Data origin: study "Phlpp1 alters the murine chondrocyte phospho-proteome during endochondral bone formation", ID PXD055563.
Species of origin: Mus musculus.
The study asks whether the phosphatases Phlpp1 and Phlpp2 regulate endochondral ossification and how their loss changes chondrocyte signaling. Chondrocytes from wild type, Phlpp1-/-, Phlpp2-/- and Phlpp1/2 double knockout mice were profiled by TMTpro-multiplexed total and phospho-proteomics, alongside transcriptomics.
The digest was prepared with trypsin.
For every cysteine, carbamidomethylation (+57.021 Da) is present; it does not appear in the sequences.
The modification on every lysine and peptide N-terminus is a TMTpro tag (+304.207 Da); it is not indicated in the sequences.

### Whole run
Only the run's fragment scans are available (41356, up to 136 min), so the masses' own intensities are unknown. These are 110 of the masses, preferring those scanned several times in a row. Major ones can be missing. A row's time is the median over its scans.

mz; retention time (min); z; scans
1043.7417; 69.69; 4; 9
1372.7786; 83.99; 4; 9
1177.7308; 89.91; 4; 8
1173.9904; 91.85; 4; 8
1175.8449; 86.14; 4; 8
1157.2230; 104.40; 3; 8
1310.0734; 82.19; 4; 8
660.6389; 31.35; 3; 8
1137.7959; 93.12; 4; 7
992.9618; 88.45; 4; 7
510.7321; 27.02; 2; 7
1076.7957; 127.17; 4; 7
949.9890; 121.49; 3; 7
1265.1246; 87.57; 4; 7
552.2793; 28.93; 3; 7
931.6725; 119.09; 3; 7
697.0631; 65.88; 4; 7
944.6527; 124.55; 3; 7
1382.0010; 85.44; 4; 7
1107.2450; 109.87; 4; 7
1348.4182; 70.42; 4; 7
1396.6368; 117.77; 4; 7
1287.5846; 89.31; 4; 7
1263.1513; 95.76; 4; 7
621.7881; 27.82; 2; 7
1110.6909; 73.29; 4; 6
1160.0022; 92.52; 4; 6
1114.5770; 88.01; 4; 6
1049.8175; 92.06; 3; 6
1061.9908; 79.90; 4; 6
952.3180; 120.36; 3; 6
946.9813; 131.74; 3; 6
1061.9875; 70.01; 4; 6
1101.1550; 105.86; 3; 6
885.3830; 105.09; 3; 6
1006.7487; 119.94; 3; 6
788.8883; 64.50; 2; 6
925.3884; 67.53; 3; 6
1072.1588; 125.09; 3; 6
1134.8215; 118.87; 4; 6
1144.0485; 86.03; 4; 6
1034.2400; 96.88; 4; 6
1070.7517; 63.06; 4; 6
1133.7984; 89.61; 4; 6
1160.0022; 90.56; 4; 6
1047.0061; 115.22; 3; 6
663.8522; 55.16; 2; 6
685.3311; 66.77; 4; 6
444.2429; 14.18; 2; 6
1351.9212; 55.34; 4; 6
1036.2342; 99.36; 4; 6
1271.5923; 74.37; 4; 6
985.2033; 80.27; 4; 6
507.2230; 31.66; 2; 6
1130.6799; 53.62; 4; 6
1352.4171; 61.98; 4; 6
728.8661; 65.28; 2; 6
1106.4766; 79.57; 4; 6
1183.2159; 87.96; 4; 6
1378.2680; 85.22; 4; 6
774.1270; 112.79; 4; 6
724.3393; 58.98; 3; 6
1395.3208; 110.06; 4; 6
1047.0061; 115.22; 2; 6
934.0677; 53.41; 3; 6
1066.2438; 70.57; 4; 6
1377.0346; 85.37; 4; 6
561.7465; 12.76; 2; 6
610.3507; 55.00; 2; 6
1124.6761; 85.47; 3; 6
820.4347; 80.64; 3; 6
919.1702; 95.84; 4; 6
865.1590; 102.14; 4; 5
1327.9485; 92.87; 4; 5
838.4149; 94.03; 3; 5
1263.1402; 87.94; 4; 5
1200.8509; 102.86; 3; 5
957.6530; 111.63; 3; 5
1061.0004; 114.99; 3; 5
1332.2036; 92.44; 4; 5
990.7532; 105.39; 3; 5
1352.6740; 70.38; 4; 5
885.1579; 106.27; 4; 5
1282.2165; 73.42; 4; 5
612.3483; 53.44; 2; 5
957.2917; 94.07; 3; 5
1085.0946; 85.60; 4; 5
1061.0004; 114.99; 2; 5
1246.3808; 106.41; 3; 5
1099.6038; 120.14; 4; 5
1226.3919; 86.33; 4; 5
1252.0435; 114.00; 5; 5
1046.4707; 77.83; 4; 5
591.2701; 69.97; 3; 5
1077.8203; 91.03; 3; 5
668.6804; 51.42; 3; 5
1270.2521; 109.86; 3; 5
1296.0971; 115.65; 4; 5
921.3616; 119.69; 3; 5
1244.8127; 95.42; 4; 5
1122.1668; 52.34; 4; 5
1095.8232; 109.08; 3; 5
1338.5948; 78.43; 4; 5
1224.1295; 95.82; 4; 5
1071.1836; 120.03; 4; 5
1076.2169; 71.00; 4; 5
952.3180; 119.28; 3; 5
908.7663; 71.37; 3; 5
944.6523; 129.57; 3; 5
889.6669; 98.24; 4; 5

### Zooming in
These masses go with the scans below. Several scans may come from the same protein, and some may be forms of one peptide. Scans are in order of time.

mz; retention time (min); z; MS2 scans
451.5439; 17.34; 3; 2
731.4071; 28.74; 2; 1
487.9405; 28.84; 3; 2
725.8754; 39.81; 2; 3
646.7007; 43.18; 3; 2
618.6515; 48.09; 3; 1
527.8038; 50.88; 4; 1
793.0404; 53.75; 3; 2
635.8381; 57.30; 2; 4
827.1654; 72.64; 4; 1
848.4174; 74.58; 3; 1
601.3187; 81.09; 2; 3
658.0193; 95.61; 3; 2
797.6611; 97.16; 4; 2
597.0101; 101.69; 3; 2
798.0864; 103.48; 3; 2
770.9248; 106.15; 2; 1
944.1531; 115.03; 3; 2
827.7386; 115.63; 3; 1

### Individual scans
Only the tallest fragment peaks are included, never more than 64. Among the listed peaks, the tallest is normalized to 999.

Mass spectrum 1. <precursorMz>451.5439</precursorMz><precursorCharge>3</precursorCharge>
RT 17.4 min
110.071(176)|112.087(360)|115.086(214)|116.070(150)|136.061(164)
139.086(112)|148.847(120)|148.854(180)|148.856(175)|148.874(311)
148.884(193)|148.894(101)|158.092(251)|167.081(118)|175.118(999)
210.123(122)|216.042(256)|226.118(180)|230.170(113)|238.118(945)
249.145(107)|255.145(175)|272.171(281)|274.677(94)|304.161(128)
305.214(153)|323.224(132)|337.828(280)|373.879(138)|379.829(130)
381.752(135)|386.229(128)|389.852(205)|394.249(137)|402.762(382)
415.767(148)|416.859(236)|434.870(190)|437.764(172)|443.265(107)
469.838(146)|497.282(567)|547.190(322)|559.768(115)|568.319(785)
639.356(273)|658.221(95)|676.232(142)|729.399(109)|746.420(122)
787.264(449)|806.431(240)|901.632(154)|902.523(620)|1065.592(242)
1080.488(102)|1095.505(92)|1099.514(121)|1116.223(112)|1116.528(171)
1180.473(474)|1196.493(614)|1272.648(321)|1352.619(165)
Proposed peptides:
1) SREEY[+79.9663]ER 0.99
Explained peaks:
110.071(176) = none|112.087(360) = immonium R-17|115.086(214) = none|116.070(150) = none|136.061(164) = none
139.086(112) = none|148.847(120) = none|148.854(180) = none|148.856(175) = none|148.874(311) = none
148.884(193) = none|148.894(101) = none|158.092(251) = y1-17|167.081(118) = none|175.118(999) = y1
210.123(122) = none|216.042(256) = immonium Y(ph)|226.118(180) = none|230.170(113) = none|238.118(945) = none
249.145(107) = none|255.145(175) = none|272.171(281) = none|274.677(94) = b2^2+|304.161(128) = y2
305.214(153) = whole tag|323.224(132) = none|337.828(280) = none|373.879(138) = none|379.829(130) = none
381.752(135) = none|386.229(128) = none|389.852(205) = none|394.249(137) = none|402.762(382) = none
415.767(148) = none|416.859(236) = none|434.870(190) = none|437.764(172) = none|443.265(107) = none
469.838(146) = none|497.282(567) = none|547.190(322) = y3|559.768(115) = none|568.319(785) = none
639.356(273) = none|658.221(95) = y4-18|676.232(142) = y4|729.399(109) = none|746.420(122) = none
787.264(449) = y5-18|806.431(240) = b4|901.632(154) = none|902.523(620) = none|1065.592(242) = none
1080.488(102) = none|1095.505(92) = none|1099.514(121) = none|1116.223(112) = none|1116.528(171) = none
1180.473(474) = none|1196.493(614) = none|1272.648(321) = none|1352.619(165) = precursor

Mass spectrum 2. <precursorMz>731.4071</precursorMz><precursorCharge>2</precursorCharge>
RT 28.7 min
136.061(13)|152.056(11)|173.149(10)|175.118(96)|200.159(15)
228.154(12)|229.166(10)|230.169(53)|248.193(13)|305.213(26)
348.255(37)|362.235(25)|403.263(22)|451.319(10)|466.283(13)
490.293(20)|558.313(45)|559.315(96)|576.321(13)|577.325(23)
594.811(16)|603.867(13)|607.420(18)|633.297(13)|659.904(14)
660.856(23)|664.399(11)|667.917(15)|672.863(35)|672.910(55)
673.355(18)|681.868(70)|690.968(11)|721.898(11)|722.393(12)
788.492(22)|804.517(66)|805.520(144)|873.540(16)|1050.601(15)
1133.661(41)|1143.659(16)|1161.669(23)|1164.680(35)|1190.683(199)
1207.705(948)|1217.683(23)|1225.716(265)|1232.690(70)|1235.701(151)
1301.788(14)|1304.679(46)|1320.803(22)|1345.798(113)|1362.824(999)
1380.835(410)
Proposed peptides:
1) GQS[+79.9663]PTKR 0.90
Explained peaks:
136.061(13) = none|152.056(11) = none|173.149(10) = none|175.118(96) = y1|200.159(15) = none
228.154(12) = none|229.166(10) = none|230.169(53) = none|248.193(13) = none|305.213(26) = whole tag
348.255(37) = none|362.235(25) = b1|403.263(22) = y4^2+|451.319(10) = none|466.283(13) = none
490.293(20) = b2|558.313(45) = none|559.315(96) = b3-98|576.321(13) = none|577.325(23) = none
594.811(16) = none|603.867(13) = none|607.420(18) = y2|633.297(13) = none|659.904(14) = none
660.856(23) = none|664.399(11) = none|667.917(15) = none|672.863(35) = none|672.910(55) = none
673.355(18) = none|681.868(70) = none|690.968(11) = none|721.898(11) = none|722.393(12) = none
788.492(22) = y4-17|804.517(66) = none|805.520(144) = y4|873.540(16) = none|1050.601(15) = none
1133.661(41) = none|1143.659(16) = none|1161.669(23) = none|1164.680(35) = none|1190.683(199) = none
1207.705(948) = none|1217.683(23) = none|1225.716(265) = none|1232.690(70) = none|1235.701(151) = none
1301.788(14) = none|1304.679(46) = none|1320.803(22) = none|1345.798(113) = none|1362.824(999) = none
1380.835(410) = none

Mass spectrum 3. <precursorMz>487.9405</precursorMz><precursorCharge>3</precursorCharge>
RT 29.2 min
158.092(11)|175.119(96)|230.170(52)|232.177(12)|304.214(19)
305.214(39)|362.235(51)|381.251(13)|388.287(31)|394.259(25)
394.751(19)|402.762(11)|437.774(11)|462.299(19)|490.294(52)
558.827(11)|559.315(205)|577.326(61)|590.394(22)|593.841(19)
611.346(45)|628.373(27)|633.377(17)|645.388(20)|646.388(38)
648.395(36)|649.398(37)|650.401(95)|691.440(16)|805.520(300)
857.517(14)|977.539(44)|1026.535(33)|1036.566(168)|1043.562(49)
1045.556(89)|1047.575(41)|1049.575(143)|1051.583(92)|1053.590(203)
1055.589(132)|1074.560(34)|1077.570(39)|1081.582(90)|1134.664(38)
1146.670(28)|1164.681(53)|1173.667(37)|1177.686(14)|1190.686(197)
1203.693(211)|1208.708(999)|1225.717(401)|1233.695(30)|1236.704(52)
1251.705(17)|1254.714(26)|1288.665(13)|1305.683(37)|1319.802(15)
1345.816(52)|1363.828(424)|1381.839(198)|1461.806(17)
Same neutral mass as scan 2, in a different charge state and at about the same time. Shared peaks include that scan's b1, b2, y1 and y4.
Proposed peptides:
1) GQS[+79.9663]PTKR 0.98
Explained peaks:
158.092(11) = y1-17|175.119(96) = y1|230.170(52) = none|232.177(12) = none|304.214(19) = y2^2+
305.214(39) = whole tag|362.235(51) = b1|381.251(13) = none|388.287(31) = none|394.259(25) = y4-18^2+
394.751(19) = y4-17^2+|402.762(11) = none|437.774(11) = y5-98^2+|462.299(19) = a2|490.294(52) = b2
558.827(11) = none|559.315(205) = b3-98|577.326(61) = none|590.394(22) = y2-17|593.841(19) = none
611.346(45) = none|628.373(27) = none|633.377(17) = none|645.388(20) = none|646.388(38) = none
648.395(36) = none|649.398(37) = none|650.401(95) = none|691.440(16) = y3-17|805.520(300) = y4
857.517(14) = none|977.539(44) = none|1026.535(33) = none|1036.566(168) = none|1043.562(49) = none
1045.556(89) = none|1047.575(41) = none|1049.575(143) = none|1051.583(92) = none|1053.590(203) = none
1055.589(132) = none|1074.560(34) = none|1077.570(39) = none|1081.582(90) = none|1134.664(38) = none
1146.670(28) = none|1164.681(53) = none|1173.667(37) = none|1177.686(14) = none|1190.686(197) = none
1203.693(211) = none|1208.708(999) = none|1225.717(401) = none|1233.695(30) = none|1236.704(52) = none
1251.705(17) = none|1254.714(26) = none|1288.665(13) = none|1305.683(37) = none|1319.802(15) = none
1345.816(52) = none|1363.828(424) = none|1381.839(198) = none|1461.806(17) = precursor

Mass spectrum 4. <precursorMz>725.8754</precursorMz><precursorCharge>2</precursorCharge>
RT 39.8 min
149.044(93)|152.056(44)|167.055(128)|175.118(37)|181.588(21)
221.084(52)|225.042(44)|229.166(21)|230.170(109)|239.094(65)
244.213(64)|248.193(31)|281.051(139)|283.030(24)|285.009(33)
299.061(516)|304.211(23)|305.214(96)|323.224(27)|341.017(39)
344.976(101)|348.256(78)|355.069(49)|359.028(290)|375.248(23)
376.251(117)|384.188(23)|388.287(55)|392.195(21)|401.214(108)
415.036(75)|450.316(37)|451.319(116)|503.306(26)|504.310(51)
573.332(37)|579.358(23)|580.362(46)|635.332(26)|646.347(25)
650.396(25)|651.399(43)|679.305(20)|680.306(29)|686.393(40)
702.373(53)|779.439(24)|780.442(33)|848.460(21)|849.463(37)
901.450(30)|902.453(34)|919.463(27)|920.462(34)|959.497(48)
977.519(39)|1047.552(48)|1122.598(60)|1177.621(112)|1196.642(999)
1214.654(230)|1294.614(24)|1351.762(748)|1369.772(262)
Proposed peptides:
1) AQS[+79.9663]EAEK 0.90
Explained peaks:
149.044(93) = none|152.056(44) = none|167.055(128) = none|175.118(37) = none|181.588(21) = none
221.084(52) = none|225.042(44) = none|229.166(21) = none|230.170(109) = none|239.094(65) = none
244.213(64) = none|248.193(31) = none|281.051(139) = none|283.030(24) = none|285.009(33) = none
299.061(516) = none|304.211(23) = none|305.214(96) = whole tag|323.224(27) = none|341.017(39) = none
344.976(101) = none|348.256(78) = a1|355.069(49) = none|359.028(290) = none|375.248(23) = none
376.251(117) = b1|384.188(23) = none|388.287(55) = none|392.195(21) = none|401.214(108) = none
415.036(75) = none|450.316(37) = none|451.319(116) = y1|503.306(26) = none|504.310(51) = b2
573.332(37) = b3-98|579.358(23) = none|580.362(46) = y2|635.332(26) = none|646.347(25) = none
650.396(25) = none|651.399(43) = y3|679.305(20) = none|680.306(29) = none|686.393(40) = none
702.373(53) = b4-98|779.439(24) = none|780.442(33) = y4|848.460(21) = none|849.463(37) = y5-98
901.450(30) = none|902.453(34) = b6-98|919.463(27) = none|920.462(34) = none|959.497(48) = none
977.519(39) = y6-98|1047.552(48) = none|1122.598(60) = none|1177.621(112) = none|1196.642(999) = none
1214.654(230) = none|1294.614(24) = none|1351.762(748) = none|1369.772(262) = none

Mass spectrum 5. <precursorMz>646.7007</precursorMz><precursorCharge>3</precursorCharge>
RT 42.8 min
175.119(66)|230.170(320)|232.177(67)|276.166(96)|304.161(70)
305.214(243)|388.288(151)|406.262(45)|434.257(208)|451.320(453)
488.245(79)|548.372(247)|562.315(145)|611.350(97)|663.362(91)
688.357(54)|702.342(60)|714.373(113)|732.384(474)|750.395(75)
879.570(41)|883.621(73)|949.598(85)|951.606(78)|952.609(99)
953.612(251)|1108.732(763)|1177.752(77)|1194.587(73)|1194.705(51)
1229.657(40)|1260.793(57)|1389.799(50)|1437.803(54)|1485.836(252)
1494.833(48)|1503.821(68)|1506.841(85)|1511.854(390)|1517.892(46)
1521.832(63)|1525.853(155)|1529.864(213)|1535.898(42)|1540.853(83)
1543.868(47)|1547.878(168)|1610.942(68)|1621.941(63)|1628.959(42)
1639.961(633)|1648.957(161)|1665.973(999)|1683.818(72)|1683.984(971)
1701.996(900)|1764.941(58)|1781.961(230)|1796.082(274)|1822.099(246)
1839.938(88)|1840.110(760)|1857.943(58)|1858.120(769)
Proposed peptides:
1) EQTS[+79.9663]PQKK 0.99
Explained peaks:
175.119(66) = none|230.170(320) = none|232.177(67) = none|276.166(96) = none|304.161(70) = none
305.214(243) = whole tag|388.288(151) = none|406.262(45) = a1|434.257(208) = b1|451.320(453) = y1
488.245(79) = none|548.372(247) = none|562.315(145) = b2|611.350(97) = none|663.362(91) = b3
688.357(54) = none|702.342(60) = none|714.373(113) = none|732.384(474) = b4-98|750.395(75) = none
879.570(41) = none|883.621(73) = y2|949.598(85) = none|951.606(78) = none|952.609(99) = none
953.612(251) = none|1108.732(763) = y4|1177.752(77) = y5-98|1194.587(73) = none|1194.705(51) = none
1229.657(40) = none|1260.793(57) = none|1389.799(50) = b7-98|1437.803(54) = none|1485.836(252) = none
1494.833(48) = none|1503.821(68) = none|1506.841(85) = none|1511.854(390) = none|1517.892(46) = none
1521.832(63) = none|1525.853(155) = none|1529.864(213) = none|1535.898(42) = none|1540.853(83) = none
1543.868(47) = none|1547.878(168) = none|1610.942(68) = none|1621.941(63) = none|1628.959(42) = none
1639.961(633) = none|1648.957(161) = none|1665.973(999) = none|1683.818(72) = none|1683.984(971) = none
1701.996(900) = none|1764.941(58) = none|1781.961(230) = none|1796.082(274) = none|1822.099(246) = none
1839.938(88) = none|1840.110(760) = none|1857.943(58) = none|1858.120(769) = none

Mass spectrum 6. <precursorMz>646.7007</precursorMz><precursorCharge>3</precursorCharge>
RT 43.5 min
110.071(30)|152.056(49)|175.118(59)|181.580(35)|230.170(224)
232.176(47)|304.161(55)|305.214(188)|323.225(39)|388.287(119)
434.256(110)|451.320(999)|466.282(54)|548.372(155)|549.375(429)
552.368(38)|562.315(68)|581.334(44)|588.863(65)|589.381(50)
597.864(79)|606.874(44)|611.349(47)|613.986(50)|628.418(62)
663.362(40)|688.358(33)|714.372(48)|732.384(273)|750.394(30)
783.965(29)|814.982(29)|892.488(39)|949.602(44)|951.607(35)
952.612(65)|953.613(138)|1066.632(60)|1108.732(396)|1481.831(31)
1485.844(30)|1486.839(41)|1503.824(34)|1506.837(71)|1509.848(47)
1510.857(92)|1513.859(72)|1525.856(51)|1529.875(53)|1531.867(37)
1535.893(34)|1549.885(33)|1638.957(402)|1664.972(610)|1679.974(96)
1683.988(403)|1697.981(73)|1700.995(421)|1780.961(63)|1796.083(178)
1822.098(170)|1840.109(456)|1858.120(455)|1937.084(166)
The same precursor as scan 5. The peaks in common include scan 5's b1, b2, b3, y1 and y4.
Proposed peptides:
1) EQTS[+79.9663]PQKK 0.99
Explained peaks:
110.071(30) = none|152.056(49) = none|175.118(59) = none|181.580(35) = none|230.170(224) = none
232.176(47) = none|304.161(55) = none|305.214(188) = whole tag|323.225(39) = none|388.287(119) = none
434.256(110) = b1|451.320(999) = y1|466.282(54) = none|548.372(155) = none|549.375(429) = none
552.368(38) = none|562.315(68) = b2|581.334(44) = none|588.863(65) = none|589.381(50) = y5-98^2+
597.864(79) = none|606.874(44) = none|611.349(47) = none|613.986(50) = none|628.418(62) = none
663.362(40) = b3|688.358(33) = none|714.372(48) = none|732.384(273) = b4-98|750.394(30) = none
783.965(29) = none|814.982(29) = none|892.488(39) = none|949.602(44) = none|951.607(35) = none
952.612(65) = none|953.613(138) = none|1066.632(60) = none|1108.732(396) = y4|1481.831(31) = none
1485.844(30) = none|1486.839(41) = none|1503.824(34) = none|1506.837(71) = none|1509.848(47) = none
1510.857(92) = none|1513.859(72) = none|1525.856(51) = none|1529.875(53) = none|1531.867(37) = none
1535.893(34) = none|1549.885(33) = none|1638.957(402) = none|1664.972(610) = none|1679.974(96) = none
1683.988(403) = none|1697.981(73) = none|1700.995(421) = none|1780.961(63) = none|1796.083(178) = none
1822.098(170) = none|1840.109(456) = none|1858.120(455) = none|1937.084(166) = none

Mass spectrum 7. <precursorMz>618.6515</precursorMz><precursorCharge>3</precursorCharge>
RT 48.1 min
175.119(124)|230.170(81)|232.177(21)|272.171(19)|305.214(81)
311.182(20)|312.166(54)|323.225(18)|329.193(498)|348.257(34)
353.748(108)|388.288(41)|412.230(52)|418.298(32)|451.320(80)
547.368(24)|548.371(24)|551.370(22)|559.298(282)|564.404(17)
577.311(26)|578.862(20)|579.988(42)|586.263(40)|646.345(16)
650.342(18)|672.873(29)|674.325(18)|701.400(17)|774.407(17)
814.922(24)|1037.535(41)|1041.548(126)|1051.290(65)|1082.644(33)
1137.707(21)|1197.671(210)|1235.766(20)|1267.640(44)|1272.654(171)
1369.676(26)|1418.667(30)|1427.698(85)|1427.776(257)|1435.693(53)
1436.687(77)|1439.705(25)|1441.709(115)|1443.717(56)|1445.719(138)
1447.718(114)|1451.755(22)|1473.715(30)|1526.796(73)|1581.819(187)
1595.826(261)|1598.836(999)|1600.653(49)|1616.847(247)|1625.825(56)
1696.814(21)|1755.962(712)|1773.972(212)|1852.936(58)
Proposed peptides:
1) GSSNKDFT[+79.9663]PGR 0.99
Explained peaks:
175.119(124) = y1|230.170(81) = none|232.177(21) = none|272.171(19) = none|305.214(81) = whole tag
311.182(20) = y3-18|312.166(54) = y3-17|323.225(18) = none|329.193(498) = y3|348.257(34) = none
353.748(108) = none|388.288(41) = none|412.230(52) = y4-98|418.298(32) = none|451.320(80) = none
547.368(24) = none|548.371(24) = none|551.370(22) = none|559.298(282) = y5-98|564.404(17) = none
577.311(26) = none|578.862(20) = none|579.988(42) = none|586.263(40) = none|646.345(16) = none
650.342(18) = b4|672.873(29) = b7^2+|674.325(18) = y6-98|701.400(17) = none|774.407(17) = none
814.922(24) = none|1037.535(41) = none|1041.548(126) = none|1051.290(65) = none|1082.644(33) = b5
1137.707(21) = none|1197.671(210) = b6|1235.766(20) = none|1267.640(44) = none|1272.654(171) = none
1369.676(26) = none|1418.667(30) = none|1427.698(85) = none|1427.776(257) = b8-98|1435.693(53) = none
1436.687(77) = none|1439.705(25) = none|1441.709(115) = none|1443.717(56) = none|1445.719(138) = none
1447.718(114) = none|1451.755(22) = none|1473.715(30) = none|1526.796(73) = none|1581.819(187) = none
1595.826(261) = none|1598.836(999) = none|1600.653(49) = none|1616.847(247) = none|1625.825(56) = none
1696.814(21) = none|1755.962(712) = none|1773.972(212) = none|1852.936(58) = none

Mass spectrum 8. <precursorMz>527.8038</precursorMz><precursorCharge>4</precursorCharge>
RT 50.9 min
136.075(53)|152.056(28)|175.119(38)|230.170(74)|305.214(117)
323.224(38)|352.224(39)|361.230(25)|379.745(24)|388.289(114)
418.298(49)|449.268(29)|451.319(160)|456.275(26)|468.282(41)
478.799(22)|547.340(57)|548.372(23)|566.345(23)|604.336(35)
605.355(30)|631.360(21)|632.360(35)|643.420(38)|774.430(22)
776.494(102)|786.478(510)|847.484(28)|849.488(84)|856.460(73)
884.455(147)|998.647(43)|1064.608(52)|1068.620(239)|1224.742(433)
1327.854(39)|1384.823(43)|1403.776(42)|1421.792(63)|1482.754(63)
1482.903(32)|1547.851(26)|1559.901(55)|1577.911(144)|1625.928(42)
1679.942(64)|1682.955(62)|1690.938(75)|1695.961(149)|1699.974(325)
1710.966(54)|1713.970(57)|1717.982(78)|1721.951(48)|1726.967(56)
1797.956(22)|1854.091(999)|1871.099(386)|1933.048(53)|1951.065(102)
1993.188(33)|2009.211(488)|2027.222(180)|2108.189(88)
Proposed peptides:
1) LERT[+79.9663]PEKDK 0.99
Explained peaks:
136.075(53) = none|152.056(28) = none|175.119(38) = none|230.170(74) = none|305.214(117) = whole tag
323.224(38) = none|352.224(39) = b3^2+|361.230(25) = none|379.745(24) = none|388.289(114) = none
418.298(49) = b1|449.268(29) = none|451.319(160) = y1|456.275(26) = none|468.282(41) = none
478.799(22) = none|547.340(57) = b2|548.372(23) = none|566.345(23) = y2|604.336(35) = none
605.355(30) = none|631.360(21) = none|632.360(35) = none|643.420(38) = none|774.430(22) = internal-PEKD
776.494(102) = none|786.478(510) = b4-98|847.484(28) = none|849.488(84) = none|856.460(73) = a4
884.455(147) = b4|998.647(43) = y3|1064.608(52) = none|1068.620(239) = none|1224.742(433) = y5
1327.854(39) = none|1384.823(43) = none|1403.776(42) = none|1421.792(63) = none|1482.754(63) = none
1482.903(32) = none|1547.851(26) = none|1559.901(55) = b8-98|1577.911(144) = none|1625.928(42) = none
1679.942(64) = none|1682.955(62) = none|1690.938(75) = none|1695.961(149) = none|1699.974(325) = none
1710.966(54) = none|1713.970(57) = none|1717.982(78) = none|1721.951(48) = none|1726.967(56) = none
1797.956(22) = none|1854.091(999) = none|1871.099(386) = none|1933.048(53) = none|1951.065(102) = none
1993.188(33) = none|2009.211(488) = none|2027.222(180) = none|2108.189(88) = precursor

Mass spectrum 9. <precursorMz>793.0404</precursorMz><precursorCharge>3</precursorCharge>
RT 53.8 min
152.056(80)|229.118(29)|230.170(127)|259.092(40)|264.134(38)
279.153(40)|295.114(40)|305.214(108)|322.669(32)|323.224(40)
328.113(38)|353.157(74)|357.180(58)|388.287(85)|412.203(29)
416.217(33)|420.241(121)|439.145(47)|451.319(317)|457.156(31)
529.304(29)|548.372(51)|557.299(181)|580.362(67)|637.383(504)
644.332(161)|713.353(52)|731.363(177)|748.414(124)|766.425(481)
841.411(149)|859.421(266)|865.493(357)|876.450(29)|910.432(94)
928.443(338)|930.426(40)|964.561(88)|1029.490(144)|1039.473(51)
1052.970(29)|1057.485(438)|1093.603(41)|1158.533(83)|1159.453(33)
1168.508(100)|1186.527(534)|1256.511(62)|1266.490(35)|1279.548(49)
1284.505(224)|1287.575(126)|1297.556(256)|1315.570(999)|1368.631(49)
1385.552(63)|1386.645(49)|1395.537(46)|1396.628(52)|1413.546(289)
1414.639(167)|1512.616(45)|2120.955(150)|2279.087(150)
Proposed peptides:
1) DHSSQS[+79.9663]EEEVVEGEK 0.95
Explained peaks:
152.056(80) = none|229.118(29) = internal-EV|230.170(127) = none|259.092(40) = internal-EE|264.134(38) = none
279.153(40) = b2^2+|295.114(40) = none|305.214(108) = whole tag|322.669(32) = b3^2+|323.224(40) = none
328.113(38) = none|353.157(74) = none|357.180(58) = b4-18^2+|388.287(85) = none|412.203(29) = none
416.217(33) = none|420.241(121) = b1|439.145(47) = none|451.319(317) = y1|457.156(31) = none
529.304(29) = a2|548.372(51) = none|557.299(181) = b2|580.362(67) = y2|637.383(504) = y3
644.332(161) = b3|713.353(52) = b4-18|731.363(177) = b4|748.414(124) = y4-18|766.425(481) = y4
841.411(149) = b5-18|859.421(266) = b5|865.493(357) = y5|876.450(29) = none|910.432(94) = none
928.443(338) = b6-98|930.426(40) = none|964.561(88) = y6|1029.490(144) = none|1039.473(51) = none
1052.970(29) = none|1057.485(438) = b7-98|1093.603(41) = y7|1158.533(83) = none|1159.453(33) = none
1168.508(100) = none|1186.527(534) = b8-98|1256.511(62) = a8|1266.490(35) = b8-18|1279.548(49) = none
1284.505(224) = b8|1287.575(126) = none|1297.556(256) = none|1315.570(999) = b9-98|1368.631(49) = none
1385.552(63) = a9|1386.645(49) = none|1395.537(46) = b9-18|1396.628(52) = none|1413.546(289) = b9
1414.639(167) = b10-98|1512.616(45) = b10|2120.955(150) = none|2279.087(150) = none

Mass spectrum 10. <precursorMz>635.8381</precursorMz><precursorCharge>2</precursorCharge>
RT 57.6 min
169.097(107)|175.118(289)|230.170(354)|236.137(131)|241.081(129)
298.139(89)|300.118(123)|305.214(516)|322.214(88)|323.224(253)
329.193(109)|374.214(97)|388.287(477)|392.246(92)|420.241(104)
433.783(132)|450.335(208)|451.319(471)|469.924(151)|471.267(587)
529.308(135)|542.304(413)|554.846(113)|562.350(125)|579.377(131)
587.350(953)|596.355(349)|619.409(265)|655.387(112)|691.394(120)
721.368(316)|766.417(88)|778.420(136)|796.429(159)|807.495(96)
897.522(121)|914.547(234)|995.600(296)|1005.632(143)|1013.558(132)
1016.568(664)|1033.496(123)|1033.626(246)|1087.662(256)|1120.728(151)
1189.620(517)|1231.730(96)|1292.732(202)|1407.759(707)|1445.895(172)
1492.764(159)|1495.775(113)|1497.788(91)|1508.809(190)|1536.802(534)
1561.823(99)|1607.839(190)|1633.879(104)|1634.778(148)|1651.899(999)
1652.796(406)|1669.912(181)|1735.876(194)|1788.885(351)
Proposed peptides: not identified

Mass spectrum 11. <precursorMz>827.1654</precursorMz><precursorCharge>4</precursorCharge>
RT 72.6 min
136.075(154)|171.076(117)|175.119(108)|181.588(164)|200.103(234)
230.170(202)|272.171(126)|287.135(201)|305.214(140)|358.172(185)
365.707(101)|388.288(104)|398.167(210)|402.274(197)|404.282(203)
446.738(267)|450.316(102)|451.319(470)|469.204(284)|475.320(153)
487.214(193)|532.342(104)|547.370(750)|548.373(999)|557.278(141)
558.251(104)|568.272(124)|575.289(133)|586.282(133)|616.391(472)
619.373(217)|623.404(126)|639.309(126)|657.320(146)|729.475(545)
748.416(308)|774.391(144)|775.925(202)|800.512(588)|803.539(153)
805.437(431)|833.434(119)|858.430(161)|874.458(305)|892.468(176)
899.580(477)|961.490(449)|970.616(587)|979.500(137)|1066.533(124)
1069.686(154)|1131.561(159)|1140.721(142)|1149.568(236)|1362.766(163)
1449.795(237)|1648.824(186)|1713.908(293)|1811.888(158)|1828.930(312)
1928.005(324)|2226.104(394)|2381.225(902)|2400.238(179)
Proposed peptides:
1) VAGSEGSSSTLVDYTSTSSTGGS[+79.9663]PVRK 0.40
2) VAGSEGSSSTLVDYTSTS[+79.9663]STGGSPVRK 0.20
3) VAGSEGSSSTLVDYTSTSS[+79.9663]TGGSPVRK 0.15
4) VAGSEGSSSTLVDYTST[+79.9663]SSTGGSPVRK 0.10
The peaks do not settle the modification site.
Explained peaks under the best match:
136.075(154) = immonium Y|171.076(117) = none|175.119(108) = none|181.588(164) = none|200.103(234) = none
230.170(202) = none|272.171(126) = none|287.135(201) = none|305.214(140) = whole tag|358.172(185) = none
365.707(101) = none|388.288(104) = none|398.167(210) = none|402.274(197) = y4^2+|404.282(203) = b1
446.738(267) = none|450.316(102) = none|451.319(470) = y1|469.204(284) = none|475.320(153) = b2
487.214(193) = none|532.342(104) = b3|547.370(750) = none|548.373(999) = none|557.278(141) = none
558.251(104) = none|568.272(124) = none|575.289(133) = none|586.282(133) = none|616.391(472) = none
619.373(217) = b4|623.404(126) = none|639.309(126) = none|657.320(146) = none|729.475(545) = none
748.416(308) = b5|774.391(144) = y12^2+|775.925(202) = y13-98^2+|800.512(588) = none|803.539(153) = y4
805.437(431) = b6|833.434(119) = none|858.430(161) = none|874.458(305) = b7-18|892.468(176) = b7
899.580(477) = none|961.490(449) = b8-18|970.616(587) = none|979.500(137) = b8|1066.533(124) = b9
1069.686(154) = none|1131.561(159) = none|1140.721(142) = none|1149.568(236) = b10-18|1362.766(163) = y11-98
1449.795(237) = y12-98|1648.824(186) = y13|1713.908(293) = y14-98|1811.888(158) = y14|1828.930(312) = y15-98
1928.005(324) = y16-98|2226.104(394) = none|2381.225(902) = none|2400.238(179) = none

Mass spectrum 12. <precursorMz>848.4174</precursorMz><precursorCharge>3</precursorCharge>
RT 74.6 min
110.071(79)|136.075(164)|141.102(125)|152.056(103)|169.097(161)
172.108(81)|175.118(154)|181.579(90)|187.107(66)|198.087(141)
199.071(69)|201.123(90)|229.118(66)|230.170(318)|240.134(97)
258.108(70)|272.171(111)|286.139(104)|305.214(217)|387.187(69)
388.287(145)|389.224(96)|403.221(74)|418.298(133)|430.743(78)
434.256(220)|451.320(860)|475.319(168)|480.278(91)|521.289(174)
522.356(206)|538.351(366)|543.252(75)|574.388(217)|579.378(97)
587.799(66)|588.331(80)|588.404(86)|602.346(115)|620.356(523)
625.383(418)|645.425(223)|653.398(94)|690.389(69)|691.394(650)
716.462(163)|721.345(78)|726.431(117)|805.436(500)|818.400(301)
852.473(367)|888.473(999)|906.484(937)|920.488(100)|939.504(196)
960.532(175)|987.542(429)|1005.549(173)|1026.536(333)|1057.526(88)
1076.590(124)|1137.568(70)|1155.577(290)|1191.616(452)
Proposed peptides:
1) ESVANTVADVESSGS[+79.9663]TSSK 0.95
Explained peaks:
110.071(79) = none|136.075(164) = none|141.102(125) = none|152.056(103) = none|169.097(161) = internal-SV-18
172.108(81) = none|175.118(154) = none|181.579(90) = none|187.107(66) = internal-SV|198.087(141) = none
199.071(69) = none|201.123(90) = internal-TV|229.118(66) = internal-VE|230.170(318) = none|240.134(97) = none
258.108(70) = none|272.171(111) = none|286.139(104) = internal-VAD|305.214(217) = whole tag|387.187(69) = internal-TVAD
388.287(145) = none|389.224(96) = none|403.221(74) = none|418.298(133) = none|430.743(78) = none
434.256(220) = b1|451.320(860) = y1|475.319(168) = none|480.278(91) = none|521.289(174) = b2
522.356(206) = none|538.351(366) = y2|543.252(75) = none|574.388(217) = none|579.378(97) = none
587.799(66) = none|588.331(80) = none|588.404(86) = none|602.346(115) = b3-18|620.356(523) = b3
625.383(418) = y3|645.425(223) = none|653.398(94) = none|690.389(69) = none|691.394(650) = b4
716.462(163) = none|721.345(78) = none|726.431(117) = y4|805.436(500) = b5|818.400(301) = none
852.473(367) = y6-98|888.473(999) = b6-18|906.484(937) = b6|920.488(100) = none|939.504(196) = y7-98
960.532(175) = none|987.542(429) = b7-18|1005.549(173) = b7|1026.536(333) = y8-98|1057.526(88) = none
1076.590(124) = b8|1137.568(70) = none|1155.577(290) = y9-98|1191.616(452) = b9

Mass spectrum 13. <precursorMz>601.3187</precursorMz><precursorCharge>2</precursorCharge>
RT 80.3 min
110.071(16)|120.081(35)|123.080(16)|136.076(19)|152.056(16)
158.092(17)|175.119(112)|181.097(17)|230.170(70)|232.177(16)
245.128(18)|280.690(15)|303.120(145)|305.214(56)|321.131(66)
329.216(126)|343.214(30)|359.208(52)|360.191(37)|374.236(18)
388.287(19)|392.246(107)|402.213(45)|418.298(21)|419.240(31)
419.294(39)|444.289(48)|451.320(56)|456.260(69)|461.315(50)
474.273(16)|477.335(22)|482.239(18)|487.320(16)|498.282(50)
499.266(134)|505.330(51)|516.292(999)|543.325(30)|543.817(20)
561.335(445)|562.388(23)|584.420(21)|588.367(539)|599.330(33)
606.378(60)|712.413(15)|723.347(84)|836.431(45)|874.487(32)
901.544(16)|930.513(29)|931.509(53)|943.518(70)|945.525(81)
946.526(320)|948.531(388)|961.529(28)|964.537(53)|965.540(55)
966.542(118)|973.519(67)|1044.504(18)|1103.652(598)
Proposed peptides:
1) SLT[+79.9663]PPFR 0.99
Explained peaks:
110.071(16) = none|120.081(35) = immonium F|123.080(16) = none|136.076(19) = none|152.056(16) = none
158.092(17) = y1-17|175.119(112) = y1|181.097(17) = none|230.170(70) = none|232.177(16) = none
245.128(18) = none|280.690(15) = none|303.120(145) = none|305.214(56) = whole tag|321.131(66) = none
329.216(126) = none|343.214(30) = none|359.208(52) = none|360.191(37) = none|374.236(18) = none
388.287(19) = none|392.246(107) = b1|402.213(45) = y3-17|418.298(21) = none|419.240(31) = y3
419.294(39) = none|444.289(48) = none|451.320(56) = none|456.260(69) = none|461.315(50) = none
474.273(16) = none|477.335(22) = a2|482.239(18) = none|487.320(16) = b2-18|498.282(50) = y4-18
499.266(134) = y4-17|505.330(51) = b2|516.292(999) = y4|543.325(30) = none|543.817(20) = none
561.335(445) = none|562.388(23) = none|584.420(21) = none|588.367(539) = b3-98|599.330(33) = y5-98
606.378(60) = none|712.413(15) = y6-98|723.347(84) = none|836.431(45) = none|874.487(32) = none
901.544(16) = none|930.513(29) = none|931.509(53) = none|943.518(70) = none|945.525(81) = none
946.526(320) = none|948.531(388) = none|961.529(28) = none|964.537(53) = none|965.540(55) = none
966.542(118) = none|973.519(67) = none|1044.504(18) = none|1103.652(598) = none

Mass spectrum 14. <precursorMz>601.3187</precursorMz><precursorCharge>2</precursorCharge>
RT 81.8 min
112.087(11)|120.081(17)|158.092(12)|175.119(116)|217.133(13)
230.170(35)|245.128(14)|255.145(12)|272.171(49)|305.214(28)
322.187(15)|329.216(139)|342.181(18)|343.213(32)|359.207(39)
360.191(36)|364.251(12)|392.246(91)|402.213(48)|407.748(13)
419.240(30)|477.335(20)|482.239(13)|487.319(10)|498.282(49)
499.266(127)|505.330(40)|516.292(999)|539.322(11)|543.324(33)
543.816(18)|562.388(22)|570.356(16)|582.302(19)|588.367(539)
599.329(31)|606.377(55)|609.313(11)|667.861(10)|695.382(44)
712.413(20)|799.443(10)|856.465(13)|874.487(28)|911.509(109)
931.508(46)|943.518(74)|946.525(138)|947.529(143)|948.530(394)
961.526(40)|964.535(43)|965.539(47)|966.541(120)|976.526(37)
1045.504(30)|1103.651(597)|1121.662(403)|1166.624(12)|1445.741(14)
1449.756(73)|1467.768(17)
The same precursor as scan 13. Shared peaks include that scan's b1, b2, y1, y3 and y4.
Proposed peptides:
1) SLT[+79.9663]PPFR 0.99
Explained peaks:
112.087(11) = immonium R-17|120.081(17) = immonium F|158.092(12) = y1-17|175.119(116) = y1|217.133(13) = internal-PF-28
230.170(35) = none|245.128(14) = internal-PF|255.145(12) = none|272.171(49) = none|305.214(28) = whole tag
322.187(15) = y2|329.216(139) = none|342.181(18) = internal-PPF|343.213(32) = none|359.207(39) = none
360.191(36) = none|364.251(12) = a1|392.246(91) = b1|402.213(48) = y3-17|407.748(13) = none
419.240(30) = y3|477.335(20) = a2|482.239(13) = none|487.319(10) = b2-18|498.282(49) = y4-18
499.266(127) = y4-17|505.330(40) = b2|516.292(999) = y4|539.322(11) = none|543.324(33) = none
543.816(18) = none|562.388(22) = none|570.356(16) = none|582.302(19) = none|588.367(539) = b3-98
599.329(31) = y5-98|606.377(55) = none|609.313(11) = none|667.861(10) = none|695.382(44) = none
712.413(20) = y6-98|799.443(10) = none|856.465(13) = none|874.487(28) = none|911.509(109) = none
931.508(46) = none|943.518(74) = none|946.525(138) = none|947.529(143) = none|948.530(394) = none
961.526(40) = none|964.535(43) = none|965.539(47) = none|966.541(120) = none|976.526(37) = none
1045.504(30) = none|1103.651(597) = none|1121.662(403) = none|1166.624(12) = none|1445.741(14) = none
1449.756(73) = none|1467.768(17) = none

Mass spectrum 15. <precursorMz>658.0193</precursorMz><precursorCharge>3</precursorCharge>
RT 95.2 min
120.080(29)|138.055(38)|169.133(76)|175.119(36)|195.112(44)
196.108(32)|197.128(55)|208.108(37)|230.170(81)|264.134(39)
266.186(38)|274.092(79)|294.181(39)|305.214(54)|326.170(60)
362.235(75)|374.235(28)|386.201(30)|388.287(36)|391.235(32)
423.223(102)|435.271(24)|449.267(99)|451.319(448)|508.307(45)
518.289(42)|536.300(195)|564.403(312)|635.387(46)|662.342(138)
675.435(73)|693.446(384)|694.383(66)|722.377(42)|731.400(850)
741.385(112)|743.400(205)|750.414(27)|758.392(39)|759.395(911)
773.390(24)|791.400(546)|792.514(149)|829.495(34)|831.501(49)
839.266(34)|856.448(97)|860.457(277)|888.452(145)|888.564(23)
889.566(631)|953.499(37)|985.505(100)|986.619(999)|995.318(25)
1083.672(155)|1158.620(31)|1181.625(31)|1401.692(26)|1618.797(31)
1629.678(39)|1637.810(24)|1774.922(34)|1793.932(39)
Proposed peptides:
1) GSSWS[+79.9663]PPPVEIK 0.99
Explained peaks:
120.080(29) = none|138.055(38) = none|169.133(76) = internal-PV-28|175.119(36) = none|195.112(44) = internal-PP
196.108(32) = none|197.128(55) = internal-PV|208.108(37) = none|230.170(81) = none|264.134(39) = none
266.186(38) = none|274.092(79) = none|294.181(39) = internal-PPV|305.214(54) = whole tag|326.170(60) = internal-PVE
362.235(75) = b1|374.235(28) = none|386.201(30) = none|388.287(36) = none|391.235(32) = internal-PPPV
423.223(102) = internal-PPVE|435.271(24) = none|449.267(99) = b2|451.319(448) = y1|508.307(45) = a3
518.289(42) = b3-18|536.300(195) = b3|564.403(312) = y2|635.387(46) = none|662.342(138) = none
675.435(73) = y3-18|693.446(384) = y3|694.383(66) = a4|722.377(42) = b4|731.400(850) = none
741.385(112) = none|743.400(205) = none|750.414(27) = none|758.392(39) = none|759.395(911) = none
773.390(24) = none|791.400(546) = b5-98|792.514(149) = y4|829.495(34) = none|831.501(49) = none
839.266(34) = none|856.448(97) = none|860.457(277) = none|888.452(145) = b6-98|888.564(23) = none
889.566(631) = y5|953.499(37) = none|985.505(100) = b7-98|986.619(999) = y6|995.318(25) = none
1083.672(155) = y7|1158.620(31) = none|1181.625(31) = b9-98|1401.692(26) = none|1618.797(31) = none
1629.678(39) = none|1637.810(24) = none|1774.922(34) = none|1793.932(39) = none

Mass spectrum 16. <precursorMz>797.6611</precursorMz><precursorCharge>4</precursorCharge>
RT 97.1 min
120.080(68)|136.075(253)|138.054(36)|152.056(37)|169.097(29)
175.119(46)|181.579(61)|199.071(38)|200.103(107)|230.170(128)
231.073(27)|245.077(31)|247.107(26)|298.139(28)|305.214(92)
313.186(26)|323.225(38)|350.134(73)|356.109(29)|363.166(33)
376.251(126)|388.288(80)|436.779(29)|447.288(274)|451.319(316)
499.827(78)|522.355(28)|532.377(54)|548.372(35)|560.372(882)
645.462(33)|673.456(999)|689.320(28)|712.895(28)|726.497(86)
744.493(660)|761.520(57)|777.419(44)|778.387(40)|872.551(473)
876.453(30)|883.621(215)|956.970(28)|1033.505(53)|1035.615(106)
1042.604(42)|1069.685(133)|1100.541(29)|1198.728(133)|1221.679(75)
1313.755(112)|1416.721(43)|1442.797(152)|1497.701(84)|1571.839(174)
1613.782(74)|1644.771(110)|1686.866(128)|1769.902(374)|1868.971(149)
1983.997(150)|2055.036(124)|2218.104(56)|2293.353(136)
Proposed peptides:
1) AALLAQYADVT[+79.9663]DEEDEADKK 0.99
Explained peaks:
120.080(68) = none|136.075(253) = immonium Y|138.054(36) = none|152.056(37) = none|169.097(29) = none
175.119(46) = none|181.579(61) = none|199.071(38) = none|200.103(107) = internal-AQ|230.170(128) = none
231.073(27) = none|245.077(31) = internal-DE|247.107(26) = none|298.139(28) = none|305.214(92) = whole tag
313.186(26) = internal-LAQ|323.225(38) = none|350.134(73) = internal-YAD|356.109(29) = none|363.166(33) = internal-AQY
376.251(126) = b1|388.288(80) = none|436.779(29) = none|447.288(274) = b2|451.319(316) = y1
499.827(78) = y3^2+|522.355(28) = none|532.377(54) = a3|548.372(35) = none|560.372(882) = b3
645.462(33) = a4|673.456(999) = b4|689.320(28) = none|712.895(28) = y7-18^2+|726.497(86) = none
744.493(660) = b5|761.520(57) = none|777.419(44) = y8-18^2+|778.387(40) = none|872.551(473) = b6
876.453(30) = none|883.621(215) = y2|956.970(28) = none|1033.505(53) = none|1035.615(106) = b7
1042.604(42) = none|1069.685(133) = y4|1100.541(29) = none|1198.728(133) = y5|1221.679(75) = b9
1313.755(112) = y6|1416.721(43) = none|1442.797(152) = y7|1497.701(84) = none|1571.839(174) = y8
1613.782(74) = none|1644.771(110) = none|1686.866(128) = y9|1769.902(374) = y10-98|1868.971(149) = y11-98
1983.997(150) = y12-98|2055.036(124) = y13-98|2218.104(56) = y14-98|2293.353(136) = none

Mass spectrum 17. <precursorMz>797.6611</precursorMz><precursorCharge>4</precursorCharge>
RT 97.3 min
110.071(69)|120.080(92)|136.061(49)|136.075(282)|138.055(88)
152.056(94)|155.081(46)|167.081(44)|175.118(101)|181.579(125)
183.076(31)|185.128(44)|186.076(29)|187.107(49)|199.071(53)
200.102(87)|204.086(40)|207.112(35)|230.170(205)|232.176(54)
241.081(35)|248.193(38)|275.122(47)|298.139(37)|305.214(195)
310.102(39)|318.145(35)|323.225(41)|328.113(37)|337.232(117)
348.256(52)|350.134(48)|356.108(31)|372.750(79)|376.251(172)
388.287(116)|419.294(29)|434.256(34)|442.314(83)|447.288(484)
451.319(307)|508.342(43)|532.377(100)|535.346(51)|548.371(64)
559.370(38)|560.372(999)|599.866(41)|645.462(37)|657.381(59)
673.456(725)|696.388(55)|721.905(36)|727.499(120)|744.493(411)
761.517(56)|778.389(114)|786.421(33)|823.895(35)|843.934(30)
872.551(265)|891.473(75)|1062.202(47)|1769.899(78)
The same precursor as scan 16 and at about the same time. Recurring here: scan 16's b1, b2, b3, b4, b5, b6 and y1.
Proposed peptides:
1) AALLAQYADVT[+79.9663]DEEDEADKK 0.70
2) AALLAQY[+79.9663]ADVTDEEDEADKK 0.25
The peaks do not settle the modification site.
Explained peaks under the best match:
110.071(69) = none|120.080(92) = none|136.061(49) = none|136.075(282) = immonium Y|138.055(88) = none
152.056(94) = none|155.081(46) = none|167.081(44) = none|175.118(101) = none|181.579(125) = none
183.076(31) = none|185.128(44) = internal-AL|186.076(29) = none|187.107(49) = none|199.071(53) = none
200.102(87) = internal-AQ|204.086(40) = none|207.112(35) = none|230.170(205) = none|232.176(54) = none
241.081(35) = none|248.193(38) = none|275.122(47) = none|298.139(37) = none|305.214(195) = whole tag
310.102(39) = none|318.145(35) = none|323.225(41) = none|328.113(37) = none|337.232(117) = none
348.256(52) = a1|350.134(48) = internal-YAD|356.108(31) = none|372.750(79) = none|376.251(172) = b1
388.287(116) = none|419.294(29) = a2|434.256(34) = none|442.314(83) = y2^2+|447.288(484) = b2
451.319(307) = y1|508.342(43) = none|532.377(100) = a3|535.346(51) = y4^2+|548.371(64) = none
559.370(38) = none|560.372(999) = b3|599.866(41) = y5^2+|645.462(37) = a4|657.381(59) = y6^2+
673.456(725) = b4|696.388(55) = none|721.905(36) = y7^2+|727.499(120) = none|744.493(411) = b5
761.517(56) = none|778.389(114) = none|786.421(33) = y8^2+|823.895(35) = none|843.934(30) = y9^2+
872.551(265) = b6|891.473(75) = none|1062.202(47) = none|1769.899(78) = y10-98

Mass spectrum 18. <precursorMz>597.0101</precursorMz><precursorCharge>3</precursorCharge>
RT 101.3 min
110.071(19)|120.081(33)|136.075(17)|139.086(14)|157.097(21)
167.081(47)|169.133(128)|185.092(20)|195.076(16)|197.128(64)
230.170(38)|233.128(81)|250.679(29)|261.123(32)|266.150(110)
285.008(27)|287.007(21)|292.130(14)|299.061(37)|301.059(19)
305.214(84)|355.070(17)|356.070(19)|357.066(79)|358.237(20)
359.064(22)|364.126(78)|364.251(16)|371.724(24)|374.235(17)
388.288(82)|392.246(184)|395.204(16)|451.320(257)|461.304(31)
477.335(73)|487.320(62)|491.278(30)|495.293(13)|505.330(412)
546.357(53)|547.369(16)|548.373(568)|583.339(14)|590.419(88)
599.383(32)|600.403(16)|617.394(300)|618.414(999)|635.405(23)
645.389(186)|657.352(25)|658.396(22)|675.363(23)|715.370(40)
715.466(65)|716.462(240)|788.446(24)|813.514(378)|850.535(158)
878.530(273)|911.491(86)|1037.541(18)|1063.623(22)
Proposed peptides:
1) SILPYPVS[+79.9663]PK 0.99
Explained peaks:
110.071(19) = none|120.081(33) = none|136.075(17) = immonium Y|139.086(14) = none|157.097(21) = none
167.081(47) = none|169.133(128) = internal-PV-28|185.092(20) = none|195.076(16) = none|197.128(64) = internal-PV
230.170(38) = none|233.128(81) = internal-PY-28|250.679(29) = none|261.123(32) = internal-PY|266.150(110) = none
285.008(27) = none|287.007(21) = none|292.130(14) = none|299.061(37) = none|301.059(19) = none
305.214(84) = whole tag|355.070(17) = none|356.070(19) = none|357.066(79) = none|358.237(20) = none
359.064(22) = none|364.126(78) = internal-PVS[+79.9663]|364.251(16) = a1|371.724(24) = none|374.235(17) = none
388.288(82) = none|392.246(184) = b1|395.204(16) = none|451.320(257) = y1|461.304(31) = none
477.335(73) = a2|487.320(62) = b2-18|491.278(30) = none|495.293(13) = none|505.330(412) = b2
546.357(53) = none|547.369(16) = none|548.373(568) = y2|583.339(14) = none|590.419(88) = a3
599.383(32) = none|600.403(16) = b3-18|617.394(300) = y3-98|618.414(999) = b3|635.405(23) = none
645.389(186) = none|657.352(25) = none|658.396(22) = none|675.363(23) = none|715.370(40) = y3
715.466(65) = b4|716.462(240) = y4-98|788.446(24) = none|813.514(378) = y5-98|850.535(158) = a5
878.530(273) = b5|911.491(86) = y5|1037.541(18) = none|1063.623(22) = none

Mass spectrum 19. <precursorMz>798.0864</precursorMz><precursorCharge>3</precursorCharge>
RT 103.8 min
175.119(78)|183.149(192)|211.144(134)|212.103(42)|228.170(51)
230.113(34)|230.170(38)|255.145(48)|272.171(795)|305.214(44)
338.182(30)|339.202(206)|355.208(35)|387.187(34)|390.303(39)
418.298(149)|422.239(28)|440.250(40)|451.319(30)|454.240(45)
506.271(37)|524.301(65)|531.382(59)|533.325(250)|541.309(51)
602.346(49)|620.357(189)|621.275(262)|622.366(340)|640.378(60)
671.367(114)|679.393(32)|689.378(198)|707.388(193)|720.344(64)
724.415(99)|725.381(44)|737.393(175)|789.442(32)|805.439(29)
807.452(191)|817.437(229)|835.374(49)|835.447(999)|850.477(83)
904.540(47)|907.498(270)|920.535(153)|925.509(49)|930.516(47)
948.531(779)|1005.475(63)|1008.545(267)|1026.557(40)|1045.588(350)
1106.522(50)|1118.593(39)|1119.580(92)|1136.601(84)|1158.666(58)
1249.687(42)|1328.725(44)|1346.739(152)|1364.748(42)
Proposed peptides:
1) LDSSQLPLQTGLDVPAT[+79.9663]PR 0.99
Explained peaks:
175.119(78) = y1|183.149(192) = internal-LP-28|211.144(134) = internal-LP|212.103(42) = internal-QT-18|228.170(51) = none
230.113(34) = internal-QT|230.170(38) = none|255.145(48) = y2-17|272.171(795) = y2|305.214(44) = whole tag
338.182(30) = none|339.202(206) = internal-QLP|355.208(35) = y3-98|387.187(34) = internal-TGLD|390.303(39) = a1
418.298(149) = b1|422.239(28) = none|440.250(40) = internal-PLQT|451.319(30) = none|454.240(45) = none
506.271(37) = none|524.301(65) = none|531.382(59) = none|533.325(250) = b2|541.309(51) = none
602.346(49) = b3-18|620.357(189) = b3|621.275(262) = y5|622.366(340) = y6-98|640.378(60) = none
671.367(114) = none|679.393(32) = a4|689.378(198) = b4-18|707.388(193) = b4|720.344(64) = y6
724.415(99) = none|725.381(44) = none|737.393(175) = y7-98|789.442(32) = none|805.439(29) = none
807.452(191) = a5|817.437(229) = b5-18|835.374(49) = y7|835.447(999) = b5|850.477(83) = y8-98
904.540(47) = none|907.498(270) = y9-98|920.535(153) = a6|925.509(49) = none|930.516(47) = b6-18
948.531(779) = b6|1005.475(63) = y9|1008.545(267) = y10-98|1026.557(40) = none|1045.588(350) = b7
1106.522(50) = y10|1118.593(39) = none|1119.580(92) = none|1136.601(84) = y11-98|1158.666(58) = b8
1249.687(42) = y12-98|1328.725(44) = none|1346.739(152) = y13-98|1364.748(42) = none

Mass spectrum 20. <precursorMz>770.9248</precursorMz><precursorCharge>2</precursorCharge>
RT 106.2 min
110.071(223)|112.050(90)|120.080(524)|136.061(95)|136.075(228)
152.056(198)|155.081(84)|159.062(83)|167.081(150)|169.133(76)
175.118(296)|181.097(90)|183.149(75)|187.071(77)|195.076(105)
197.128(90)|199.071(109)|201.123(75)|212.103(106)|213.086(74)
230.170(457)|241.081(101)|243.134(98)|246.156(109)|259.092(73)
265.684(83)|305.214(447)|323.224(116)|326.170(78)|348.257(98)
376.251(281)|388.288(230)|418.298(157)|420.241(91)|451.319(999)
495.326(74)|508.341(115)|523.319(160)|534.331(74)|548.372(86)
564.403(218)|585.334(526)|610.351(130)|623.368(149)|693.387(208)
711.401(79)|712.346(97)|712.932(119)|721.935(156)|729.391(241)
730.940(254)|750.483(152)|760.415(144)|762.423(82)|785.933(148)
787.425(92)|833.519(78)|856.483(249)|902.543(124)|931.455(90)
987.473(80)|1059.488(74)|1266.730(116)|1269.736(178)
Proposed peptides:
1) AFST[+79.9663]WLK 0.99
Explained peaks:
110.071(223) = none|112.050(90) = none|120.080(524) = immonium F|136.061(95) = none|136.075(228) = none
152.056(198) = none|155.081(84) = none|159.062(83) = none|167.081(150) = none|169.133(76) = none
175.118(296) = none|181.097(90) = none|183.149(75) = none|187.071(77) = none|195.076(105) = none
197.128(90) = none|199.071(109) = none|201.123(75) = none|212.103(106) = none|213.086(74) = none
230.170(457) = none|241.081(101) = none|243.134(98) = none|246.156(109) = none|259.092(73) = none
265.684(83) = none|305.214(447) = whole tag|323.224(116) = none|326.170(78) = none|348.257(98) = a1
376.251(281) = b1|388.288(230) = none|418.298(157) = none|420.241(91) = none|451.319(999) = y1
495.326(74) = a2|508.341(115) = none|523.319(160) = b2|534.331(74) = none|548.372(86) = none
564.403(218) = y2|585.334(526) = none|610.351(130) = b3|623.368(149) = none|693.387(208) = b4-98
711.401(79) = none|712.346(97) = none|712.932(119) = none|721.935(156) = precursor-98^2+|729.391(241) = none
730.940(254) = none|750.483(152) = y3|760.415(144) = none|762.423(82) = none|785.933(148) = none
787.425(92) = none|833.519(78) = y4-98|856.483(249) = none|902.543(124) = none|931.455(90) = none
987.473(80) = none|1059.488(74) = none|1266.730(116) = none|1269.736(178) = none

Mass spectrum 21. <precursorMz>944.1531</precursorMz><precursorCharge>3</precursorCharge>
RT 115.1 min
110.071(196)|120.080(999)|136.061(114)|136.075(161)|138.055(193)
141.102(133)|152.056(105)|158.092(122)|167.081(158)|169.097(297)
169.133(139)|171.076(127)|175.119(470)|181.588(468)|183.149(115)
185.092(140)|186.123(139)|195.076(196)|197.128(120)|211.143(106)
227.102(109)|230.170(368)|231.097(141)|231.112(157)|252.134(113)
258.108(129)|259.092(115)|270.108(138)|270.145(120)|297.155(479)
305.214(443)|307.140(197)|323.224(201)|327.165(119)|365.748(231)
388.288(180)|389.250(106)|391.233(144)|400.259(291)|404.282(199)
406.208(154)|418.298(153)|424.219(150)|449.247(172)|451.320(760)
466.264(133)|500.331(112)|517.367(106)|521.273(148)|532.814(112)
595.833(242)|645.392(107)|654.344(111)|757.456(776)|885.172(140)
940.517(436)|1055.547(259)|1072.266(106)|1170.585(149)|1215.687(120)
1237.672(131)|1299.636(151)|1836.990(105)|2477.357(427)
Proposed peptides:
1) VLGRS[+79.9663]PLTILQDDNS[+79.9663]PGTLTLR 0.90
Explained peaks:
110.071(196) = none|120.080(999) = none|136.061(114) = none|136.075(161) = none|138.055(193) = none
141.102(133) = none|152.056(105) = none|158.092(122) = y1-17|167.081(158) = none|169.097(297) = none
169.133(139) = none|171.076(127) = none|175.119(470) = y1|181.588(468) = none|183.149(115) = none
185.092(140) = none|186.123(139) = y3-18^2+|195.076(196) = none|197.128(120) = none|211.143(106) = none
227.102(109) = none|230.170(368) = none|231.097(141) = none|231.112(157) = none|252.134(113) = none
258.108(129) = none|259.092(115) = none|270.108(138) = none|270.145(120) = none|297.155(479) = none
305.214(443) = whole tag|307.140(197) = none|323.224(201) = none|327.165(119) = none|365.748(231) = b4^2+
388.288(180) = none|389.250(106) = y3|391.233(144) = none|400.259(291) = b5-98^2+|404.282(199) = b1
406.208(154) = none|418.298(153) = none|424.219(150) = none|449.247(172) = b5^2+|451.320(760) = none
466.264(133) = none|500.331(112) = none|517.367(106) = b2|521.273(148) = none|532.814(112) = none
595.833(242) = b8-18^2+|645.392(107) = none|654.344(111) = none|757.456(776) = y7|885.172(140) = none
940.517(436) = y9-98|1055.547(259) = y10-98|1072.266(106) = none|1170.585(149) = none|1215.687(120) = none
1237.672(131) = none|1299.636(151) = none|1836.990(105) = none|2477.357(427) = none

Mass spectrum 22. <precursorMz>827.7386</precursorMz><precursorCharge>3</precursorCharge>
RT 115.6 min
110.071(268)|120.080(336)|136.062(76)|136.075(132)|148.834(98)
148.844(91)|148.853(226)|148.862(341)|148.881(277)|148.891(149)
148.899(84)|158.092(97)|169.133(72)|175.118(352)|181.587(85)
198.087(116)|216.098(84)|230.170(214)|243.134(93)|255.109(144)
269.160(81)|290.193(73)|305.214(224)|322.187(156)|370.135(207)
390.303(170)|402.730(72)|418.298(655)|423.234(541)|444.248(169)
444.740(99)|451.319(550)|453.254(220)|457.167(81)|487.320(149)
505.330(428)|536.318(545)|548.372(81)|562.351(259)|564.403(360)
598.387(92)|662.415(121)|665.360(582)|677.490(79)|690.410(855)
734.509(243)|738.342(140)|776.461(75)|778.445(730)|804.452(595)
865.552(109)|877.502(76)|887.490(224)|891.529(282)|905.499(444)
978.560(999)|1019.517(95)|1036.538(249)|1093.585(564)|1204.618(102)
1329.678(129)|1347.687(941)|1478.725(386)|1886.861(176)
Proposed peptides:
1) LSGQNTMGS[+79.9663]QDSLLEITFR 0.99
Explained peaks:
110.071(268) = none|120.080(336) = immonium F|136.062(76) = none|136.075(132) = none|148.834(98) = none
148.844(91) = none|148.853(226) = none|148.862(341) = none|148.881(277) = none|148.891(149) = none
148.899(84) = none|158.092(97) = y1-17|169.133(72) = none|175.118(352) = y1|181.587(85) = none
198.087(116) = internal-NT-18|216.098(84) = internal-NT|230.170(214) = none|243.134(93) = internal-LE|255.109(144) = none
269.160(81) = none|290.193(73) = none|305.214(224) = whole tag|322.187(156) = y2|370.135(207) = none
390.303(170) = a1|402.730(72) = none|418.298(655) = b1|423.234(541) = y3|444.248(169) = none
444.740(99) = none|451.319(550) = none|453.254(220) = none|457.167(81) = none|487.320(149) = b2-18
505.330(428) = b2|536.318(545) = y4|548.372(81) = none|562.351(259) = b3|564.403(360) = none
598.387(92) = none|662.415(121) = a4|665.360(582) = y5|677.490(79) = none|690.410(855) = b4
734.509(243) = none|738.342(140) = none|776.461(75) = a5|778.445(730) = y6|804.452(595) = b5
865.552(109) = none|877.502(76) = a6|887.490(224) = b6-18|891.529(282) = y7|905.499(444) = b6
978.560(999) = y8|1019.517(95) = b7-17|1036.538(249) = b7|1093.585(564) = none|1204.618(102) = y10-17
1329.678(129) = none|1347.687(941) = y12-98|1478.725(386) = y13-98|1886.861(176) = none

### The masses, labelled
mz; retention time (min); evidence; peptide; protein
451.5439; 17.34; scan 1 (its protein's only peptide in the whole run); SREEY[+79.9663]ER; Ereg (rests on one peptide)
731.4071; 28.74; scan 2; GQS[+79.9663]PTKR; Rbbp6
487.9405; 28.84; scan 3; GQS[+79.9663]PTKR; Rbbp6
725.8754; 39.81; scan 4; AQS[+79.9663]EAEK; Msn (or a close relative)
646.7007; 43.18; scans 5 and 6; EQTS[+79.9663]PQKK; Ahctf1
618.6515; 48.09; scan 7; GSSNKDFT[+79.9663]PGR; Rbbp6
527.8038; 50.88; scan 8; LERT[+79.9663]PEKDK; Rbbp6
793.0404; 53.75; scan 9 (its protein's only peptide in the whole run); DHSSQS[+79.9663]EEEVVEGEK; Bnip3l (rests on one peptide)
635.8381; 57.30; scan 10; no label; -
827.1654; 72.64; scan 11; VAGSEGSSSTLVDYTSTSSTGGS[+79.9663]PVRK (site uncertain); Rbbp6
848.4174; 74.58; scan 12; ESVANTVADVESSGS[+79.9663]TSSK; Ahctf1
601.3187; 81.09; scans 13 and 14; SLT[+79.9663]PPFR; Ahctf1
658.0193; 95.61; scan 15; GSSWS[+79.9663]PPPVEIK; Ahctf1
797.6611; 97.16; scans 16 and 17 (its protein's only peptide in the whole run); AALLAQYADVT[+79.9663]DEEDEADKK; Ccdc43 (rests on one peptide)
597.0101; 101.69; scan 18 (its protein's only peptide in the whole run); SILPYPVS[+79.9663]PK; Mga (rests on one peptide)
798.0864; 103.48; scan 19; LDSSQLPLQTGLDVPAT[+79.9663]PR; Ahctf1
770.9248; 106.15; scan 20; AFST[+79.9663]WLK; Msn
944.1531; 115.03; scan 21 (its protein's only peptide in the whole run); VLGRS[+79.9663]PLTILQDDNS[+79.9663]PGTLTLR; Cdca3 (rests on one peptide)
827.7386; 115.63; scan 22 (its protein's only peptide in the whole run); LSGQNTMGS[+79.9663]QDSLLEITFR; Nos1ap (rests on one peptide)

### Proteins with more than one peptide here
- Scans 2, 3, 7, 8 and 11: 4 peptides of E3 ubiquitin-protein ligase RBBP6 (Rbbp6, P97868). These scans cover residues 779-785, 1191-1199, 1256-1282 and 1462-1472 of its 1790 residues.
- Scans 4 and 20: 2 peptides of Moesin (Msn, P26041). These scans cover residues 54-60 and 382-388 of its 577 residues. 1 of the peptides could also come from a close relative.
- Scans 5, 6, 12, 13, 14, 15 and 19: 5 peptides of Protein ELYS (Ahctf1, Q8CJF7). These scans cover residues 1222-1228, 1452-1470, 1938-1956, 1977-1984 and 2184-2195 of its 2243 residues.